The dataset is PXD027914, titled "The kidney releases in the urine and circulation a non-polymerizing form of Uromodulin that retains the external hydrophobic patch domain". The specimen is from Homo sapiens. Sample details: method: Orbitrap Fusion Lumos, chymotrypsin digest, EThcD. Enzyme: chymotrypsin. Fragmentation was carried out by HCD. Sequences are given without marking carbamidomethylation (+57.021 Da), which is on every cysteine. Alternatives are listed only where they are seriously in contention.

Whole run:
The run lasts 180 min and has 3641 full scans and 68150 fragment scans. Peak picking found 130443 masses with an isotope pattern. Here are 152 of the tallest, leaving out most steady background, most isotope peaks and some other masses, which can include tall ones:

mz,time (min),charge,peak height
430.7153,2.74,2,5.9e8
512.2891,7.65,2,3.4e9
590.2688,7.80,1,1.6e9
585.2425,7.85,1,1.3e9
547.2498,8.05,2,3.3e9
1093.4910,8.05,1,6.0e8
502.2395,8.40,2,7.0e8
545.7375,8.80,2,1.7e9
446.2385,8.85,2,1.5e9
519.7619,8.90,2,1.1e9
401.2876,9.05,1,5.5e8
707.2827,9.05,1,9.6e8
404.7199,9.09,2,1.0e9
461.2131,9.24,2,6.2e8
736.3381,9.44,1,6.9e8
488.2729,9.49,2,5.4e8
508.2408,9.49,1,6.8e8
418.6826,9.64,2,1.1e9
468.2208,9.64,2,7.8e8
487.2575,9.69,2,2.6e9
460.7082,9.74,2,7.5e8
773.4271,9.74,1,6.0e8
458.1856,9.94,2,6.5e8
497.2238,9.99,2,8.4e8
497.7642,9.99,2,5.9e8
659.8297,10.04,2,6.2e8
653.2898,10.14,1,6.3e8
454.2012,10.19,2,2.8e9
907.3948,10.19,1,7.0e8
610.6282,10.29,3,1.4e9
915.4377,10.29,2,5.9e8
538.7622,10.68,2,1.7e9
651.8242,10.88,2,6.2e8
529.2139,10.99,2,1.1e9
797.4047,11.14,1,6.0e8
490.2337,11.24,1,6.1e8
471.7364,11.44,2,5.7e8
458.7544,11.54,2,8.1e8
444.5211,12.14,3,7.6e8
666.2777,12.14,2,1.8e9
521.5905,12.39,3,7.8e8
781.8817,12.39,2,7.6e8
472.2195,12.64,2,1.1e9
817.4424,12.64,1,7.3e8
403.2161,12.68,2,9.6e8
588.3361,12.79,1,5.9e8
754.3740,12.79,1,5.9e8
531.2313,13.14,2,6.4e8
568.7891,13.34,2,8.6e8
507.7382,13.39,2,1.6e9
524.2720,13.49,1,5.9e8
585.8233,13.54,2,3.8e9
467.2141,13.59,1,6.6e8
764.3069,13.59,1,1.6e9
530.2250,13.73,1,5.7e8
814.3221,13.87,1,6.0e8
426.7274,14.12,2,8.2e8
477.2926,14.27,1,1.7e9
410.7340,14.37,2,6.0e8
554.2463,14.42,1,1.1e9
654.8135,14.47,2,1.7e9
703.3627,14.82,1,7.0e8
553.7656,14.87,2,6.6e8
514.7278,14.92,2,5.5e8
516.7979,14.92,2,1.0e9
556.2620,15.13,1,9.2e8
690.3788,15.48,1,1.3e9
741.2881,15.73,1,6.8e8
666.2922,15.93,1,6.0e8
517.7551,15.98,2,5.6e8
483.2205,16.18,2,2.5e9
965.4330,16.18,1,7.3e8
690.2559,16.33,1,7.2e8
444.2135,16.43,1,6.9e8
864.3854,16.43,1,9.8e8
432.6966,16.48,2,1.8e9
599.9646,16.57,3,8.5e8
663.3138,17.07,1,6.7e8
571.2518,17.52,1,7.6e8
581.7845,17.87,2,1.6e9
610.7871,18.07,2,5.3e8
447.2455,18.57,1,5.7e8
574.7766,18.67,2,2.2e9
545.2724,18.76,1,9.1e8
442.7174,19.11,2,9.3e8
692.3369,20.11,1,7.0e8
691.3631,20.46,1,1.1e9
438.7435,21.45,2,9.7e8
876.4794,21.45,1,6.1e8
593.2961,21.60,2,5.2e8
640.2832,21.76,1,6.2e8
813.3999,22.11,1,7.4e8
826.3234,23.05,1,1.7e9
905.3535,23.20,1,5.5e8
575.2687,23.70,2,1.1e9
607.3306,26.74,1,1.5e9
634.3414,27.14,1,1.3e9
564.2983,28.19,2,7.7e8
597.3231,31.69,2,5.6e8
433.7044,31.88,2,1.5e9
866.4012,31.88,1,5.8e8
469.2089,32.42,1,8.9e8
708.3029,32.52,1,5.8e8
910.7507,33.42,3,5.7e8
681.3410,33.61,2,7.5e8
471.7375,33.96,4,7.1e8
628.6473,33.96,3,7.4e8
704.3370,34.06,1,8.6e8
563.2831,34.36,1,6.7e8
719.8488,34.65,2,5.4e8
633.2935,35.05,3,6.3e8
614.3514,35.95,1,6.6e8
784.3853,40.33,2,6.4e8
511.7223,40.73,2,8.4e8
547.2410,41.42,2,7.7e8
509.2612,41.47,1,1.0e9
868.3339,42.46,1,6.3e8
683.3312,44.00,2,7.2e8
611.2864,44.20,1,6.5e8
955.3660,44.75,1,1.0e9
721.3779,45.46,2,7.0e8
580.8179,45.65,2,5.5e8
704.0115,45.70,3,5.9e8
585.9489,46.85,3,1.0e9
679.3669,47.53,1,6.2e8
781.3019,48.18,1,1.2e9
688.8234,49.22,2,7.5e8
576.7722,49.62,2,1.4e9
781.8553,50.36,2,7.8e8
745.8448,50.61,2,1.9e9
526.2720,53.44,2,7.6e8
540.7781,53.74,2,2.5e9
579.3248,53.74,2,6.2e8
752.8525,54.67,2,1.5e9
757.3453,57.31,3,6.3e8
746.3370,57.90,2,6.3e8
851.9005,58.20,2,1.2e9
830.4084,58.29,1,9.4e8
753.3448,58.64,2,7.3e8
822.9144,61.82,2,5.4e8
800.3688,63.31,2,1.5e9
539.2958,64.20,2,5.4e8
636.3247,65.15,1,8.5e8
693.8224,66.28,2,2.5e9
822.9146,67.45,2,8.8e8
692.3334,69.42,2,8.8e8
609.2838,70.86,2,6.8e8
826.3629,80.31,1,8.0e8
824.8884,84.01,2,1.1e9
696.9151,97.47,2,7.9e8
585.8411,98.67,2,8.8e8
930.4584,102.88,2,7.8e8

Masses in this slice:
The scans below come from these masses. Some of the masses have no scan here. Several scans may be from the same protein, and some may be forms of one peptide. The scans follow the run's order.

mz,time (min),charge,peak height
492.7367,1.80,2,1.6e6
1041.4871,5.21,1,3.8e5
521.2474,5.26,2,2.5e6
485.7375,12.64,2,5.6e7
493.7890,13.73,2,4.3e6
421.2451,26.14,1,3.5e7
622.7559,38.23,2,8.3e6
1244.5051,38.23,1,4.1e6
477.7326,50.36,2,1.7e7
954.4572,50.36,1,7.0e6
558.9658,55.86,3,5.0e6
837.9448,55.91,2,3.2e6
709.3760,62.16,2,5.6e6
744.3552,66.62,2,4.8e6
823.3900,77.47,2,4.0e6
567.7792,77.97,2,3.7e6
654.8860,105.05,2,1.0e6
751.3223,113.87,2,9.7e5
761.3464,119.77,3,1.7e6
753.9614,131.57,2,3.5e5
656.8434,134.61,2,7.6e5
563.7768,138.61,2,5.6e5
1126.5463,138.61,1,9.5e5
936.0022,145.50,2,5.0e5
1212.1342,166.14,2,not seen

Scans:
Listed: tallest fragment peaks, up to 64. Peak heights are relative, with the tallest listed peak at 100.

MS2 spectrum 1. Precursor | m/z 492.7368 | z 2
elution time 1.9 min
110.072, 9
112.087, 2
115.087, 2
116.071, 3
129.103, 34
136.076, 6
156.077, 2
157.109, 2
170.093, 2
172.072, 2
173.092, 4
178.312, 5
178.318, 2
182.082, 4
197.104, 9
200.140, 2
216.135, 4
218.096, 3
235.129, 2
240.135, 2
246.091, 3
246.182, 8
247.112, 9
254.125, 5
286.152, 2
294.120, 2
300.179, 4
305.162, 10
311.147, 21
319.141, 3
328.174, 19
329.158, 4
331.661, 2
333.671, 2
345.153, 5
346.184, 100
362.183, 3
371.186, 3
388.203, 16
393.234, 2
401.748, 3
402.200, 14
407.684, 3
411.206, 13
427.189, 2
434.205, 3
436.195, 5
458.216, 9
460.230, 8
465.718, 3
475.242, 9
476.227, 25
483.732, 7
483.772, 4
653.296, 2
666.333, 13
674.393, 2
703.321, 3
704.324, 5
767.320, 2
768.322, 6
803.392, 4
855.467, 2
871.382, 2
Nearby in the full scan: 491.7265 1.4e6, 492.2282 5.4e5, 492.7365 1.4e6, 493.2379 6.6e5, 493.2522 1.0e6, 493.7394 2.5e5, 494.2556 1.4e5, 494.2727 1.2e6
Ion assignments:
182.082  y1
319.141  y2
407.684  y6²⁺
871.382  y7
436.195  y7²⁺
666.333  b6
333.671  b6²⁺
803.392  b7
402.200  b7²⁺
427.189  y7-H2O²⁺
483.732  precursor-H2O²⁺
110.072  Imm-H
112.087  Imm-R-NH3
136.076  Imm-Y
Ranked matches:
#1 LGHRSDHY 0.60
#2 another sequence or form 0.40
Source protein: Beta-defensin 1 (DEFB1, P60022), if the peptide is right

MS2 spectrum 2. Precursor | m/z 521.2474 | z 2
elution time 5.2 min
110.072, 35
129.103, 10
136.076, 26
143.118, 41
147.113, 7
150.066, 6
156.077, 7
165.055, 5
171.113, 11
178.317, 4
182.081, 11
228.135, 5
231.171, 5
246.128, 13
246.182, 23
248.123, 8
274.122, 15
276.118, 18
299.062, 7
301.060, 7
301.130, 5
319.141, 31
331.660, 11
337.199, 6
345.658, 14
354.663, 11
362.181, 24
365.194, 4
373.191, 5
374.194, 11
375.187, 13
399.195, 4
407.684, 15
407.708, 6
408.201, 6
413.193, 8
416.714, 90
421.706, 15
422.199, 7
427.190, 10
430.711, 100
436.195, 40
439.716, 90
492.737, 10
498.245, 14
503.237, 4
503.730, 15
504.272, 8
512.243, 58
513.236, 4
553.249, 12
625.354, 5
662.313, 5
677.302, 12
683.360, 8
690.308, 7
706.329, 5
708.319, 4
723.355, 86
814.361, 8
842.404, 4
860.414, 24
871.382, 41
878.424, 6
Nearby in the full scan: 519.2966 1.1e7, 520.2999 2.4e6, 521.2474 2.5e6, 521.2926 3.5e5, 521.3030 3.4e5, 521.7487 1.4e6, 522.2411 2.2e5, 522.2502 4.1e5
Ion assignments:
182.081  y1
319.141  y2
677.302  y5
814.361  y6
407.684  y6²⁺
871.382  y7
436.195  y7²⁺
492.737  y8²⁺
171.113  b2
228.135  b3
365.194  b4
723.355  b7
362.181  b7²⁺
860.414  b8
430.711  b8²⁺
301.130  y2-H2O
427.190  y7-H2O²⁺
504.272  b5-NH3
706.329  b7-NH3
842.404  b8-H2O
421.706  b8-H2O²⁺
422.199  b8-NH3²⁺
143.118  a2
337.199  a4
512.243  precursor-H2O²⁺
110.072  Imm-H
136.076  Imm-Y
Ranked matches:
#1 GLGHRSDHY 0.99
Source protein: Beta-defensin 1 (DEFB1, P60022)

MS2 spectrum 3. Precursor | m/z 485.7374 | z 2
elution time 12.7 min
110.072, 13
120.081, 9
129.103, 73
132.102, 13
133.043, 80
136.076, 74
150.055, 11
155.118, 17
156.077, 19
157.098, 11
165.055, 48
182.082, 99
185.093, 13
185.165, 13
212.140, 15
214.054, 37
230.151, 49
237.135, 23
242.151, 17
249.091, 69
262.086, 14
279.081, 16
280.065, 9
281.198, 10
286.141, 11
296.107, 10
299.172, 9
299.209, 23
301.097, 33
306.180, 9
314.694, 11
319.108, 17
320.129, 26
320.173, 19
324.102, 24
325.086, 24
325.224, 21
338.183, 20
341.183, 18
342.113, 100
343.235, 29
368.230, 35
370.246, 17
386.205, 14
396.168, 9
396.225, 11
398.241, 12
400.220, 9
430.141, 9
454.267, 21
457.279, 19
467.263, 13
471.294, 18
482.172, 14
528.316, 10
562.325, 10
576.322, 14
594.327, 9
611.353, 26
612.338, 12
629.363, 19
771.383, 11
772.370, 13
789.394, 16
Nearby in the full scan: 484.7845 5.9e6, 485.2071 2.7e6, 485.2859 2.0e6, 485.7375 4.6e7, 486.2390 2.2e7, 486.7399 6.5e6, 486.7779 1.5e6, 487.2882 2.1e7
Ion assignments:
182.082  y1
342.113  y2
230.151  b2
343.235  b3
471.294  b4
528.316  b5
629.363  b6
789.394  b7
324.102  y2-H2O
482.172  y4-H2O
212.140  b2-H2O
325.224  b3-H2O
454.267  b4-NH3
611.353  b6-H2O
612.338  b6-NH3
306.180  b6-H2O²⁺
771.383  b7-H2O
772.370  b7-NH3
299.172  internal IQG
301.097  internal GTC-H2O
319.108  internal GTC
370.246  internal KIQ
400.220  internal IQGT
133.043  Imm-C(cam)
136.076  Imm-Y
Ranked matches:
#1 TKIQGTCY 0.99
Source protein: Beta-defensin 1 (DEFB1, P60022)

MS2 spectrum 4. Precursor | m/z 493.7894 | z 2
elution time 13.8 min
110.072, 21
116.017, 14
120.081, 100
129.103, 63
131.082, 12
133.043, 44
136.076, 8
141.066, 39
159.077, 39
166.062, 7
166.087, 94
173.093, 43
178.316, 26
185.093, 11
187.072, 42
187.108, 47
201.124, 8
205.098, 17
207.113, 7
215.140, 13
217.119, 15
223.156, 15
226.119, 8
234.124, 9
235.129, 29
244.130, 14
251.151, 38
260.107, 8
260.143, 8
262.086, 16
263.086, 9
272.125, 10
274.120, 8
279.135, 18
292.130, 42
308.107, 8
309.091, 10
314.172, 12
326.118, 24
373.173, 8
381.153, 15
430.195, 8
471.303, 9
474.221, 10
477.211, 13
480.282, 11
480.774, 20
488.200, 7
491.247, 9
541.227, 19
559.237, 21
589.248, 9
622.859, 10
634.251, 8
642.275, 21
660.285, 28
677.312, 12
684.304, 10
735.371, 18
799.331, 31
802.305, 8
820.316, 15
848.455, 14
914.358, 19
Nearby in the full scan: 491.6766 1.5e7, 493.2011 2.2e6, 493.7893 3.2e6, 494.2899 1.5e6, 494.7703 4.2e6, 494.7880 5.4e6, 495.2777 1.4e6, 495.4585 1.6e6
Ion assignments: -
Ranked matches: unidentified

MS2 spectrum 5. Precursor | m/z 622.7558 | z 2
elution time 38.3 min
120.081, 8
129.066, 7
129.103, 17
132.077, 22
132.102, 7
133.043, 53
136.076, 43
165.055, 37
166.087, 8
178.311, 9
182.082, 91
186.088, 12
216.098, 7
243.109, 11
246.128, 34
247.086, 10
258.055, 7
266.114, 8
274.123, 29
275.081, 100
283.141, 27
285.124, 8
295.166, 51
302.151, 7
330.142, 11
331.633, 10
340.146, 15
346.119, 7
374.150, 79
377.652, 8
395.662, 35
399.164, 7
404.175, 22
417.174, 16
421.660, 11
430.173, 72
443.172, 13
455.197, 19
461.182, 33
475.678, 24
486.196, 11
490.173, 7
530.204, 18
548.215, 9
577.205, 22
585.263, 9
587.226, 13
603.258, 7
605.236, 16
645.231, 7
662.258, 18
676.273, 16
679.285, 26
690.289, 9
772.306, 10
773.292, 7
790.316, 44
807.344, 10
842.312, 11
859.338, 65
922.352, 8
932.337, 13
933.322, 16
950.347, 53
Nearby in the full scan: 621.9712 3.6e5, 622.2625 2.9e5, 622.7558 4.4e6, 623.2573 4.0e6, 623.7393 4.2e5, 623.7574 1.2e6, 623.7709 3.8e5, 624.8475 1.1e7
Ion assignments:
182.082  y1
295.166  y2
455.197  y3
275.081  b2
374.150  b3
461.182  b4
548.215  b5
605.236  b6
662.258  b7
790.316  b8
950.347  b9
258.055  b2-NH3
443.172  b4-H2O
530.204  b5-H2O
587.226  b6-H2O
645.231  b7-NH3
772.306  b8-H2O
773.292  b8-NH3
932.337  b9-H2O
933.322  b9-NH3
247.086  a2
922.352  a9
186.088  internal GQ
243.109  internal GGQ
246.128  internal CL-CO
274.123  internal CL
330.142  internal SGGQ
346.119  internal GQC
133.043  Imm-C(cam)
136.076  Imm-Y
Ranked matches:
#1 NCVSSGGQCLY 0.99
Source protein: Beta-defensin 1 (DEFB1, P60022)

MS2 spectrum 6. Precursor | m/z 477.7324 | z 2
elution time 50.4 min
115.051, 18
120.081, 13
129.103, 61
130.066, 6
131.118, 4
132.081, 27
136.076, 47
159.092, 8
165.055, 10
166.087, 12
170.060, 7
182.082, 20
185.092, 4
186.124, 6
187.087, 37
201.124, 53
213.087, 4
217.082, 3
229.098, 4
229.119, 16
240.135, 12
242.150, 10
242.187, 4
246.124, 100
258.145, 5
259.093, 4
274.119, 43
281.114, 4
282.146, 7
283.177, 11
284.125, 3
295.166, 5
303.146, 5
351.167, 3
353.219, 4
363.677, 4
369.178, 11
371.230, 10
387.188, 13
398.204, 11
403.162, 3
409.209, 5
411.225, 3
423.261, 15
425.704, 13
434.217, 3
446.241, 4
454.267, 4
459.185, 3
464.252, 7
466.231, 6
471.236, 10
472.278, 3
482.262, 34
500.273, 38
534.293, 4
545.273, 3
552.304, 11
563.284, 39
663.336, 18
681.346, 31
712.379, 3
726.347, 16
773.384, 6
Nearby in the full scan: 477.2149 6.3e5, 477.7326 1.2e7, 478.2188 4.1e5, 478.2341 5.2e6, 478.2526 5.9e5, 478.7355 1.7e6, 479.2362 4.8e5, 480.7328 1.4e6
Ion assignments:
182.082  y1
295.166  y2
423.261  y3
552.304  y4
681.346  y5
434.217  y6²⁺
274.119  b2
403.162  b3
773.384  b6
534.293  y4-H2O
663.336  y5-H2O
425.704  y6-NH3²⁺
246.124  a2
353.219  internal EKL-H2O
369.178  internal EEK-H2O
371.230  internal EKL
387.188  internal EEK
500.273  internal EEKL
136.076  Imm-Y
159.092  Imm-W
Ranked matches:
#1 SWEEKLY 0.99
Source protein: Hemopexin (HPX, P02790)

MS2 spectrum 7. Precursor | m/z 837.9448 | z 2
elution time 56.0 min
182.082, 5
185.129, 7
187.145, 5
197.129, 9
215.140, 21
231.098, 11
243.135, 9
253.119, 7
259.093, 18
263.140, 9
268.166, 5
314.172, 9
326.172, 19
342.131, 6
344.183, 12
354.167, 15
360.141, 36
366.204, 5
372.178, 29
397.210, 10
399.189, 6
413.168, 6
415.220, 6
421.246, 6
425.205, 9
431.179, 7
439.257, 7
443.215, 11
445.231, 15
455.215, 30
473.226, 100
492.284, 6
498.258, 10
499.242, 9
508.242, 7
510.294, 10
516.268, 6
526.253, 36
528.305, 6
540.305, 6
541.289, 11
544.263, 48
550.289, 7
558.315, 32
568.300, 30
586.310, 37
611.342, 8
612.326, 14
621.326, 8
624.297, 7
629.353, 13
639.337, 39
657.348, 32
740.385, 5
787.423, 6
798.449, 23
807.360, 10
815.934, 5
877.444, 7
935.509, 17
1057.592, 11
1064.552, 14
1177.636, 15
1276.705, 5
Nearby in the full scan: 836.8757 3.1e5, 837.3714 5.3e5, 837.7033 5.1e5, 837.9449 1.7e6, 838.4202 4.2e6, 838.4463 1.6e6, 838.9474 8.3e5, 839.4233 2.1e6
Ion assignments:
798.449  y7
935.509  y8
1064.552  y9
1177.636  y10
1276.705  y11
787.423  y14²⁺
399.189  b4
498.258  b5
611.342  b6
740.385  b7
877.444  b8
243.135  y2-NH3
Ranked matches:
#1 TPEAVIEHPDAVRQL 0.90
Source protein: S-methylmethionine--homocysteine S-methyltransferase BHMT2 (BHMT2, Q9H2M3)

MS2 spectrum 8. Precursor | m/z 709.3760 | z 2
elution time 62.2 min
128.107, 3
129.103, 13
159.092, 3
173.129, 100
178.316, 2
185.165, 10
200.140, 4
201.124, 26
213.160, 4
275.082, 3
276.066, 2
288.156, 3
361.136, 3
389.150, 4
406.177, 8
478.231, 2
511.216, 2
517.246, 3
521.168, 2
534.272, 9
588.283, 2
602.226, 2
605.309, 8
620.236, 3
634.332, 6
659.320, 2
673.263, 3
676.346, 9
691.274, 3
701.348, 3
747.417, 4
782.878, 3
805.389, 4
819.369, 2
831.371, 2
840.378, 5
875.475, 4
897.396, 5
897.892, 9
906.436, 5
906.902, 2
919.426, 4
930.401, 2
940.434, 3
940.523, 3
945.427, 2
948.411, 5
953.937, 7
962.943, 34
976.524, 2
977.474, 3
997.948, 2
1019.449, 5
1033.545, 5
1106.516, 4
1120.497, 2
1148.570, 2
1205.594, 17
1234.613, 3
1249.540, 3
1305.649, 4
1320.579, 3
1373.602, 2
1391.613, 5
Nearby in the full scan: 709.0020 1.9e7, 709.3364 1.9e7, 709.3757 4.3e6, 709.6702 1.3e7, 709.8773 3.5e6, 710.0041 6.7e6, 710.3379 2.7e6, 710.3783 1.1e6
Ion assignments:
478.231  y4
634.332  y5
747.417  y6
875.475  y7
976.524  y8
1033.545  y9
1148.570  y10
1205.594  y11
213.160  b2
940.523  b9
185.165  a2
Ranked matches:
#1 VLGDGTQIRPSQF 0.90
Source protein: Matrix-remodeling-associated protein 5 (MXRA5, Q9NR99)
Probably mixed in: TVSGTDCVAKEATEAAKCNL (3+, m/z 709.00): b2 201.124, b3 288.156, y3 406.177, y4 534.272, y5 605.309, y6 676.346, y7 805.389, y8 906.436, y9 977.474, y10 1106.516, y11 1234.613, y12 1305.649

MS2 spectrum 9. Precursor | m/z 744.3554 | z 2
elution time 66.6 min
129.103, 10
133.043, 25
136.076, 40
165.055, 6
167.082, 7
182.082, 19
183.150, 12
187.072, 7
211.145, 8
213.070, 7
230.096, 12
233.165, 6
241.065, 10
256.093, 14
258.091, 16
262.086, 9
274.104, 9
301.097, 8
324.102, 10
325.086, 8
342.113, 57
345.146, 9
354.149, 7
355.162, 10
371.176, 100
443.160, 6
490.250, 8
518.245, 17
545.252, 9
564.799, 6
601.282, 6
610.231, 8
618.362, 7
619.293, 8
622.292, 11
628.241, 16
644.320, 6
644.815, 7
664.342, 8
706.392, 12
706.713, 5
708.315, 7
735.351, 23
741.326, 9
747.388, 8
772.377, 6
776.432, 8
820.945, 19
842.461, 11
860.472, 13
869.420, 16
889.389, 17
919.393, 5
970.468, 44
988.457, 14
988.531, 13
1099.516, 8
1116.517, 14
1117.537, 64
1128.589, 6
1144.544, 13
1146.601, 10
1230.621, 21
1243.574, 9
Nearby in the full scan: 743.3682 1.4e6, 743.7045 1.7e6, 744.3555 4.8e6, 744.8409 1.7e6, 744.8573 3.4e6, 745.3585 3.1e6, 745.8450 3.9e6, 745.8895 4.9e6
Against scan 3, the neutral mass is about 517.24 Da heavier. Recurring here: scan 3's y1 and y2. Moved by the same mass: scan 3's b2 to 747.388 (b6 here), b3 to 860.472 (b7 here), b4 to 988.531 (b8 here), b6 to 1146.601 (b10 here).
Ion assignments:
182.082  y1
342.113  y2
443.160  y3
628.241  y5
741.326  y6
869.420  y7
970.468  y8
1117.537  y9
1230.621  y10
664.342  y11²⁺
258.091  b2
371.176  b3
518.245  b4
619.293  b5
747.388  b6
860.472  b7
988.531  b8
1146.601  b10
324.102  y2-H2O
610.231  y5-H2O
601.282  b5-H2O
842.461  b7-H2O
1128.589  b10-H2O
564.799  b10-H2O²⁺
644.815  b11-H2O²⁺
133.043  a1
230.096  a2
490.250  a4
735.351  precursor-H2O²⁺
183.150  internal PI-CO
211.145  internal PI
262.086  internal TC
136.076  Imm-Y
Ranked matches:
#1 CPIFTKIQGTCY 0.99
Source protein: Beta-defensin 1 (DEFB1, P60022)

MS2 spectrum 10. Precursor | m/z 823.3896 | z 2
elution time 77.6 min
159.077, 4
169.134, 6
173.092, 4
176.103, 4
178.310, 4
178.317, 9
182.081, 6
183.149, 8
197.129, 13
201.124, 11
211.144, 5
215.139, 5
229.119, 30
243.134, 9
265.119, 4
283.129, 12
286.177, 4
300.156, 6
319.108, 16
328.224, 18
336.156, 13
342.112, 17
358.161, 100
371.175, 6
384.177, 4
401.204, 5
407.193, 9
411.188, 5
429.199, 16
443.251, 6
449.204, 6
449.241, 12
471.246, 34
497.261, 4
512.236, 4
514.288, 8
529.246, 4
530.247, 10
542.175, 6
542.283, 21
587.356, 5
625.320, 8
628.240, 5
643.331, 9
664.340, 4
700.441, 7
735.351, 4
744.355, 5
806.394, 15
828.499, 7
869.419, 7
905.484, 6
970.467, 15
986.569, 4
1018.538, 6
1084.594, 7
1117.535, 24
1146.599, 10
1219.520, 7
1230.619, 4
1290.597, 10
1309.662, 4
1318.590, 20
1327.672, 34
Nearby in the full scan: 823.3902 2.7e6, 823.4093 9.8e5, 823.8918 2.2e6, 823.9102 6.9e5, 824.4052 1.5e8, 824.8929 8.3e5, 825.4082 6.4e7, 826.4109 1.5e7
Relative to scan 9, the neutral mass is about 158.07 Da heavier. The peaks in common include that scan's y1, y2, y5, y7, y8, y9, y10 and y11²⁺. Moved by the same mass: scan 9's b3 to 529.246 (b5 here), b7 to 1018.538 (b9 here), b8 to 1146.599 (b10 here).
Ion assignments:
182.081  y1
342.112  y2
628.240  y5
869.419  y7
970.467  y8
1117.535  y9
1230.619  y10
1327.672  y11
664.340  y11²⁺
744.355  y12²⁺
159.077  b2
319.108  b3
529.246  b5
1018.538  b9
1146.599  b10
1309.662  y11-H2O
735.351  y12-H2O²⁺
371.175  internal CPI
587.356  internal PIFTK
700.441  internal PIFTKI
Ranked matches:
#1 SACPIFTKIQGTCY 0.99
Source protein: Beta-defensin 1 (DEFB1, P60022)

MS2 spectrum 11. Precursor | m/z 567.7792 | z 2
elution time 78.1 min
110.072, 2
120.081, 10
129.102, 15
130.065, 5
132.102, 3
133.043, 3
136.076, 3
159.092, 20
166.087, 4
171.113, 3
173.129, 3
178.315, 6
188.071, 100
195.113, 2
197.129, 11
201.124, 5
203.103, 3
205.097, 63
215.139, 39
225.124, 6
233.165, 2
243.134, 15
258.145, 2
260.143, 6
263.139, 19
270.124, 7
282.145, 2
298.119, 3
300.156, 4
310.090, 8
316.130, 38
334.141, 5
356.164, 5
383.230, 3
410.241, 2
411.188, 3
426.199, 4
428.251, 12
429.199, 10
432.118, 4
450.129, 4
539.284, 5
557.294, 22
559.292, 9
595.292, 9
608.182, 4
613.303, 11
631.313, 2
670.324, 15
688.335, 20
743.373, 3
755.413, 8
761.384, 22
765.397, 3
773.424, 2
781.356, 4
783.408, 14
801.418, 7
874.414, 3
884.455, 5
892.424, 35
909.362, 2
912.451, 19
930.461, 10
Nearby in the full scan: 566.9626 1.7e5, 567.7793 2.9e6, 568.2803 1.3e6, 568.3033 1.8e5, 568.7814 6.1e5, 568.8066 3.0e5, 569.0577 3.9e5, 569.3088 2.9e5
Ion assignments:
205.097  y1
334.141  y2
761.384  y6
892.424  y7
243.134  b2
631.313  b5
688.335  b6
801.418  b7
930.461  b8
316.130  y2-H2O
743.373  y6-H2O
874.414  y7-H2O
225.124  b2-H2O
356.164  b3-H2O
613.303  b5-H2O
670.324  b6-H2O
783.408  b7-H2O
912.451  b8-H2O
215.139  a2
773.424  a7
171.113  internal GL
258.145  internal KE
260.143  internal MK
282.145  internal EGL-H2O
300.156  internal EGL
428.251  internal KEGL
429.199  internal EGLE
159.092  Imm-W
Ranked matches:
#1 ELMKEGLEW 0.99
Source protein: S-methylmethionine--homocysteine S-methyltransferase BHMT2 (BHMT2, Q9H2M3)

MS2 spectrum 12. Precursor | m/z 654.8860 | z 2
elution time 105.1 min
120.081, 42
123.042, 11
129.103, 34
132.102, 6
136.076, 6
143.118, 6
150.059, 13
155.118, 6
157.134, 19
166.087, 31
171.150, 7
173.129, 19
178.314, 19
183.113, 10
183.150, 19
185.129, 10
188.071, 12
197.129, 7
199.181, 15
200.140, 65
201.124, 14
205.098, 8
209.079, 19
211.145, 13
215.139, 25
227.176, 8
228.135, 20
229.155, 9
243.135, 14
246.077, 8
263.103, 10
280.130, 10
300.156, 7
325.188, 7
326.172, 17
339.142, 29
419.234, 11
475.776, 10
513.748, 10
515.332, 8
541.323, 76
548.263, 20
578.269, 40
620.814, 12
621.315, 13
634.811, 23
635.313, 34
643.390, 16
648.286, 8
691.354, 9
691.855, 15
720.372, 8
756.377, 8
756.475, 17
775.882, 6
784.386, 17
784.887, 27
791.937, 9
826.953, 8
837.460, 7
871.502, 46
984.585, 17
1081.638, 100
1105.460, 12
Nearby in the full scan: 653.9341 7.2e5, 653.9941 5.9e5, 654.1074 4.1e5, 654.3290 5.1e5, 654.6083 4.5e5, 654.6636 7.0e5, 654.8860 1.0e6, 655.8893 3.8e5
Ion assignments:
132.102  y1
515.332  y4
643.390  y5
756.475  y6
871.502  y7
984.585  y8
1081.638  y9
541.323  y9²⁺
228.135  b2
325.188  b3
227.176  y2-H2O
200.140  a2
326.172  internal PLD
Ranked matches:
#1 NLPLDIQNRIL 0.99
Source protein: TOM1-like protein 1 (TOM1L1, O75674)

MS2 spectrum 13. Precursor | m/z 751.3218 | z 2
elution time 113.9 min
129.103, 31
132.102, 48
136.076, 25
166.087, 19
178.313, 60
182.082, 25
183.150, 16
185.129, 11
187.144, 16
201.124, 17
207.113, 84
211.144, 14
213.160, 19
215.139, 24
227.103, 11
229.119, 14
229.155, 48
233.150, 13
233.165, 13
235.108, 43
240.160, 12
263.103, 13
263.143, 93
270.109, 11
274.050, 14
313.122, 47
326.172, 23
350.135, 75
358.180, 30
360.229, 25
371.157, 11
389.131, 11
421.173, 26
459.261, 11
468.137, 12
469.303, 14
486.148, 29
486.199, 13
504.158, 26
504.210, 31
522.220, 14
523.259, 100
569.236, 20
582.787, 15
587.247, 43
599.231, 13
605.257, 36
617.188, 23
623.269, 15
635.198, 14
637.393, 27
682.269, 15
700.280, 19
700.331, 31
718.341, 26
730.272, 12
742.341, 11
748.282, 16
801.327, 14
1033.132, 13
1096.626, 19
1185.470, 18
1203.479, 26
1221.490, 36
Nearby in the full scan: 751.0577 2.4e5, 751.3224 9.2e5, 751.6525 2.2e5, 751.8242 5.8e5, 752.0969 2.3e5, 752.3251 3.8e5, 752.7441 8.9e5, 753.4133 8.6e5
Ion assignments:
132.102  y1
263.143  y2
235.108  b2
350.135  b3
421.173  b4
522.220  b5
623.269  b6
748.282  y7-H2O
504.210  b5-H2O
605.257  b6-H2O
718.341  b7-H2O
1221.490  b12-H2O
207.113  a2
389.131  internal DN[Deamidated]GT
Ranked matches:
#1 SFDATTLDDN[Deamidated]GTML 0.90
Source protein: Hemopexin (HPX, P02790)

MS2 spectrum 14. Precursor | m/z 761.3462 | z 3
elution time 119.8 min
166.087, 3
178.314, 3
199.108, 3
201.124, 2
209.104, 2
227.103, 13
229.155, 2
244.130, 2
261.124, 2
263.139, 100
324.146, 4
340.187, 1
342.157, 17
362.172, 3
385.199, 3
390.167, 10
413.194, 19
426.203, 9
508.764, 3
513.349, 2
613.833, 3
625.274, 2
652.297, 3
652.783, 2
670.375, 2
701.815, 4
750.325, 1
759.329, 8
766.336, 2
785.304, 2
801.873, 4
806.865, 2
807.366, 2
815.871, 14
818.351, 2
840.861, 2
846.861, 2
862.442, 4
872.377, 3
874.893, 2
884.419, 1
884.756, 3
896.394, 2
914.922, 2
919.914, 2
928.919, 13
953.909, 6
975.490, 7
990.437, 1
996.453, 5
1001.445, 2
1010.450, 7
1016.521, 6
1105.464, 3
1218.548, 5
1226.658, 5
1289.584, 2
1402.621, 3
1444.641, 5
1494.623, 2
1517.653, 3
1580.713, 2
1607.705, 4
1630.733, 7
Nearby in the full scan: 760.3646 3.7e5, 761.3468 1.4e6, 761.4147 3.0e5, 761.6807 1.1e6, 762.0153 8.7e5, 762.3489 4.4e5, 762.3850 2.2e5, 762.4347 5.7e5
Ion assignments:
166.087  y1
263.139  y2
426.203  y3
652.297  y5
342.157  b3
413.194  b4
625.274  b6
785.304  b7
1402.621  b13
701.815  b13²⁺
1517.653  b14
759.329  b14²⁺
1630.733  b15
815.871  b15²⁺
928.919  b17²⁺
1010.450  b18²⁺
324.146  b3-H2O
750.325  b14-H2O²⁺
806.865  b15-H2O²⁺
919.914  b17-H2O²⁺
1001.445  b18-H2O²⁺
385.199  a4
199.108  internal PE-CO
209.104  internal HA
227.103  internal PE
261.124  internal YP
340.187  internal LPE
362.172  internal FVD
390.167  internal PEY
807.366  b15-H2O²⁺+i
Ranked matches:
#1 GFHAPDCGKEGFVDLPEYPF 0.99
Source protein: S-methylmethionine--homocysteine S-methyltransferase BHMT2 (BHMT2, Q9H2M3)

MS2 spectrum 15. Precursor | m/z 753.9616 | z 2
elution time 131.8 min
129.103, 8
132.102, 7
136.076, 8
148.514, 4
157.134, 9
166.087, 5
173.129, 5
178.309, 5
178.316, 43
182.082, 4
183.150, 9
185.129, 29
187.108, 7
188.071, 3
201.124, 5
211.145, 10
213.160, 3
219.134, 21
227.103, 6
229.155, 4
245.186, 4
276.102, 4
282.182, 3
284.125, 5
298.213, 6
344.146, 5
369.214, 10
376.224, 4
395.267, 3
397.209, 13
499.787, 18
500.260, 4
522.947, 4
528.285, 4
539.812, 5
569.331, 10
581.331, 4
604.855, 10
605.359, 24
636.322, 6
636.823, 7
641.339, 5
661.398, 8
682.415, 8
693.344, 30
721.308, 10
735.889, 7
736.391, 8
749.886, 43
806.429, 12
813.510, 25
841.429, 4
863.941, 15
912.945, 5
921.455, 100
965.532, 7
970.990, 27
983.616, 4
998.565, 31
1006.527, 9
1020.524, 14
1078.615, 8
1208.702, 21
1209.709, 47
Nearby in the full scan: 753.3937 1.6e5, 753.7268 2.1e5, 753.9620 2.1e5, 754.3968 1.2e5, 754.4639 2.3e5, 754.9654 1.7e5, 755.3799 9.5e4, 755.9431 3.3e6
Ion assignments:
132.102  y1
245.186  y2
813.510  y7
983.616  y9
1209.709  y11
605.359  y11²⁺
185.129  b2
298.213  b3
395.267  b4
581.331  b6
157.134  a2
282.182  internal AIP
284.125  internal PEG
397.209  internal IPEG
569.331  internal PIETK
682.415  internal PIETKI
Ranked matches:
#1 IAIPEGIPIETKIL 0.99
Source protein: Leucine-rich repeat and immunoglobulin-like domain-containing nogo receptor-interacting protein 2 (LINGO2, Q7L985)

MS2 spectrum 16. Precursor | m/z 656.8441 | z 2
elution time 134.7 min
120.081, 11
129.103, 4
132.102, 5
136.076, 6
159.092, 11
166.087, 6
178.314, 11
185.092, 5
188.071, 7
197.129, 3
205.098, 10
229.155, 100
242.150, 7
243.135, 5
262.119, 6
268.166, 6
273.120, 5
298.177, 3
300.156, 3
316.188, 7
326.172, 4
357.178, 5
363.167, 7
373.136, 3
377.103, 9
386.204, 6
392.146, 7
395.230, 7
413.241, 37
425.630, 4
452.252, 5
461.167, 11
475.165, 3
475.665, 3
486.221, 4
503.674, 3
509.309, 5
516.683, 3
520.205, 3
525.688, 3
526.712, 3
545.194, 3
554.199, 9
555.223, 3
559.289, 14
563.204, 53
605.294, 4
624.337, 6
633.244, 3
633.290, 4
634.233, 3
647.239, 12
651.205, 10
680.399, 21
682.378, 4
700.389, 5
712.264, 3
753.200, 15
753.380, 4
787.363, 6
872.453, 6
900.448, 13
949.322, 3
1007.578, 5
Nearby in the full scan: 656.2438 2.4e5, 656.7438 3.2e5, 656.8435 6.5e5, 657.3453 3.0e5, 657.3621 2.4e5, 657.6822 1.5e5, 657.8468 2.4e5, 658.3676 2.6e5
Ion assignments:
132.102  y1
229.155  y2
316.188  y3
413.241  y4
680.399  y7
242.150  b2
357.178  b3
486.221  b4
633.290  b5
787.363  b7
900.448  b8
298.177  y3-H2O
395.230  y4-H2O
605.294  a5
872.453  a8
185.092  internal PS
268.166  internal PGI
373.136  internal QDE
392.146  internal DEF
452.252  internal PGIPS
520.205  internal QDEF
120.081  Imm-F
Ranked matches:
#1 LQDEFPGIPSPL 0.99
Source protein: Hemopexin (HPX, P02790)

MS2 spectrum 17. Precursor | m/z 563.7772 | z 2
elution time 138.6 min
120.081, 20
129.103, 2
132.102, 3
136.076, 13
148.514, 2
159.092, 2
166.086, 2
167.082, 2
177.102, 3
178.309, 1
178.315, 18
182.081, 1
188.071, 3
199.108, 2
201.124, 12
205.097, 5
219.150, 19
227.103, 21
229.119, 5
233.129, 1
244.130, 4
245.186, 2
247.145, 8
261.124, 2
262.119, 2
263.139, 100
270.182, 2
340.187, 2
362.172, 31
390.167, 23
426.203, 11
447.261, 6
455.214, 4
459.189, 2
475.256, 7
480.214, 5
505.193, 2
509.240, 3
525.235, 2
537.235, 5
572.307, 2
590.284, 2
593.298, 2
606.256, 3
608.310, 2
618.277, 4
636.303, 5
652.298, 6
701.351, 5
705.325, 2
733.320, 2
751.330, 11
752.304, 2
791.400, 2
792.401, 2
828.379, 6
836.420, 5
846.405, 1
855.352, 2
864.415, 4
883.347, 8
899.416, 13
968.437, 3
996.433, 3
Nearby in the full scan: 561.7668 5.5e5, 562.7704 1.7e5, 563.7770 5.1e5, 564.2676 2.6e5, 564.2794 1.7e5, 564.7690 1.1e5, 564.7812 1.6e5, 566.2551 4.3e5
Relative to scan 14, the neutral mass is about 1155.48 Da lighter. The peaks in common include scan 14's y1, y2, y3 and y5. Moved by the same mass: that scan's b13 to 247.145 (b2 here), b14 to 362.172 (b3 here), b15 to 475.256 (b4 here).
Ion assignments:
166.086  y1
263.139  y2
426.203  y3
652.298  y5
247.145  b2
362.172  b3
475.256  b4
572.307  b5
701.351  b6
864.415  b7
537.235  y4-H2O
846.405  b7-H2O
219.150  a2
447.261  a4
836.420  a7
199.108  internal PE-CO
201.124  internal DL-CO
227.103  internal PE
229.119  internal DL
233.129  internal YP-CO
261.124  internal YP
340.187  internal LPE
390.167  internal PEY
455.214  internal DLPE
120.081  Imm-F
136.076  Imm-Y
Ranked matches:
#1 FVDLPEYPF 0.99
Source protein: S-methylmethionine--homocysteine S-methyltransferase BHMT2 (BHMT2, Q9H2M3)

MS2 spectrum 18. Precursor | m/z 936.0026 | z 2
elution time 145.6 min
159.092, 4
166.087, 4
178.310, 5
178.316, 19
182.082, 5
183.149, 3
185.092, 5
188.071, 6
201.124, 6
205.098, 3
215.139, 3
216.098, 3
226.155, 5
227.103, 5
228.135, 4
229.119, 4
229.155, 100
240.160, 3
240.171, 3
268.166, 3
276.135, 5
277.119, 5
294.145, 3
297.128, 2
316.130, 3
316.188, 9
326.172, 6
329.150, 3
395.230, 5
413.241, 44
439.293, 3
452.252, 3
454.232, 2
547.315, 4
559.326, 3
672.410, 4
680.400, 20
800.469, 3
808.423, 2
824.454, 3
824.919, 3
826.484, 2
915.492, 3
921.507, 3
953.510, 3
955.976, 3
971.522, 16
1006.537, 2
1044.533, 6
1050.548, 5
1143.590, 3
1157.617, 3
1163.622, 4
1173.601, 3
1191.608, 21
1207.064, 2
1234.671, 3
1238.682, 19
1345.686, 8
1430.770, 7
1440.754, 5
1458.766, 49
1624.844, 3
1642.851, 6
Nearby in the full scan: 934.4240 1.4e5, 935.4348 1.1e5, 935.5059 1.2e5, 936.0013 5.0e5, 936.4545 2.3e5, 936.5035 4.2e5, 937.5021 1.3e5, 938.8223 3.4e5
Relative to scan 16, this peptide measures about 558.32 Da heavier. The peaks in common include scan 16's y2, y3, y4 and y7. Shifted by that mass: scan 16's b2 to 800.469 (b7 here), b3 to 915.492 (b8 here), b4 to 1044.533 (b9 here), b5 to 1191.608 (b10 here), b7 to 1345.686 (b12 here).
Ion assignments:
229.155  y2
316.188  y3
413.241  y4
680.400  y7
559.326  b5
672.410  b6
800.469  b7
915.492  b8
1044.533  b9
1191.608  b10
1345.686  b12
1458.766  b13
1642.851  b15
395.230  y4-H2O
1173.601  b10-H2O
1440.754  b13-H2O
1624.844  b15-H2O
1430.770  a13
185.092  internal PS
226.155  internal PK
268.166  internal PGI
277.119  internal EF
452.252  internal PGIPS
Ranked matches:
#1 GYPKLLQDEFPGIPSPL 0.99
Source protein: Hemopexin (HPX, P02790)

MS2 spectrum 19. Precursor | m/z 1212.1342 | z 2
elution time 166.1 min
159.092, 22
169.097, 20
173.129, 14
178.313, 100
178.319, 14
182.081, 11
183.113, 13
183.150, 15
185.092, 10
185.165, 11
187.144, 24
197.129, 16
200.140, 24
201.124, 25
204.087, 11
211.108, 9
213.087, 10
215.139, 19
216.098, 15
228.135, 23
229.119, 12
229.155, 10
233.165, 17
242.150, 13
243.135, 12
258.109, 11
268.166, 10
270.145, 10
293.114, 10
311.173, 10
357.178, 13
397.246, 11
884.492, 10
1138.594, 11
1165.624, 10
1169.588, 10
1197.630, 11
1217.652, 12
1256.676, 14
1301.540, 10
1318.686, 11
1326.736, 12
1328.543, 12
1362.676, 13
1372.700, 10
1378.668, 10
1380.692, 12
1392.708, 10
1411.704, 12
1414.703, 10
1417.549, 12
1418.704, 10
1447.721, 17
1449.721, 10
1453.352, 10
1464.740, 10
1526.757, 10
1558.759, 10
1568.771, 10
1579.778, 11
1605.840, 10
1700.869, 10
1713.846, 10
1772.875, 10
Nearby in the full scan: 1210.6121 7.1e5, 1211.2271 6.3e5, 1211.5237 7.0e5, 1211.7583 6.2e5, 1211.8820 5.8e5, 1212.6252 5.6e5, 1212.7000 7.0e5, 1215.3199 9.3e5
Ion assignments: -
Ranked matches: no confident match

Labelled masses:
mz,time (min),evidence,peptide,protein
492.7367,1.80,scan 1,LGHRSDHY (uncertain),"DEFB1, if the peptide is right"
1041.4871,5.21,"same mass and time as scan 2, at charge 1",GLGHRSDHY,DEFB1
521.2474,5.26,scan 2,GLGHRSDHY,DEFB1
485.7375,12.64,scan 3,TKIQGTCY,DEFB1
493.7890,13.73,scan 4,no label,-
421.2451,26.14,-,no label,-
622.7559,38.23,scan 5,NCVSSGGQCLY,DEFB1
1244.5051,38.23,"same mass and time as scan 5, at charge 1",NCVSSGGQCLY,DEFB1
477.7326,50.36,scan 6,SWEEKLY,HPX
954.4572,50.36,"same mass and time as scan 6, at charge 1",SWEEKLY,HPX
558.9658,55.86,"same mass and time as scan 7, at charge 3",TPEAVIEHPDAVRQL,BHMT2
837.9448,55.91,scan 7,TPEAVIEHPDAVRQL,BHMT2
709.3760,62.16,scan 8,VLGDGTQIRPSQF,MXRA5
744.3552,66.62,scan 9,CPIFTKIQGTCY,DEFB1
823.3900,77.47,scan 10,SACPIFTKIQGTCY,DEFB1
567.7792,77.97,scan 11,ELMKEGLEW,BHMT2
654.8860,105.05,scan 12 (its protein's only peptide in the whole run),NLPLDIQNRIL,TOM1L1 (rests on one peptide)
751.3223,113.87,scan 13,SFDATTLDDN[Deamidated]GTML,HPX
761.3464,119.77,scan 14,GFHAPDCGKEGFVDLPEYPF,BHMT2
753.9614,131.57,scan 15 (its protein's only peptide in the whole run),IAIPEGIPIETKIL,LINGO2 (rests on one peptide)
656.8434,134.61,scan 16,LQDEFPGIPSPL,HPX
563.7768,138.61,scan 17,FVDLPEYPF,BHMT2
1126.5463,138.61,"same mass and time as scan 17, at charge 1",FVDLPEYPF,BHMT2
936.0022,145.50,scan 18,GYPKLLQDEFPGIPSPL,HPX
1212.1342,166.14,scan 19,no label,-

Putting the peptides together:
- Scans 2, 3, 5, 9 and 10: 5 peptides of Beta-defensin 1 (DEFB1, P60022). These scans cover residues 27-60 of its 68 residues. Scan 1 may belong here too.
- Scans 6, 13, 16 and 18: 4 peptides of Hemopexin (HPX, P02790). These scans cover residues 55-68, 127-143 and 313-319 of its 462 residues.
- Scans 7, 11, 14 and 17: 4 peptides of S-methylmethionine--homocysteine S-methyltransferase BHMT2 (BHMT2, Q9H2M3). These scans cover residues 45-59, 220-228 and 241-260 of its 363 residues.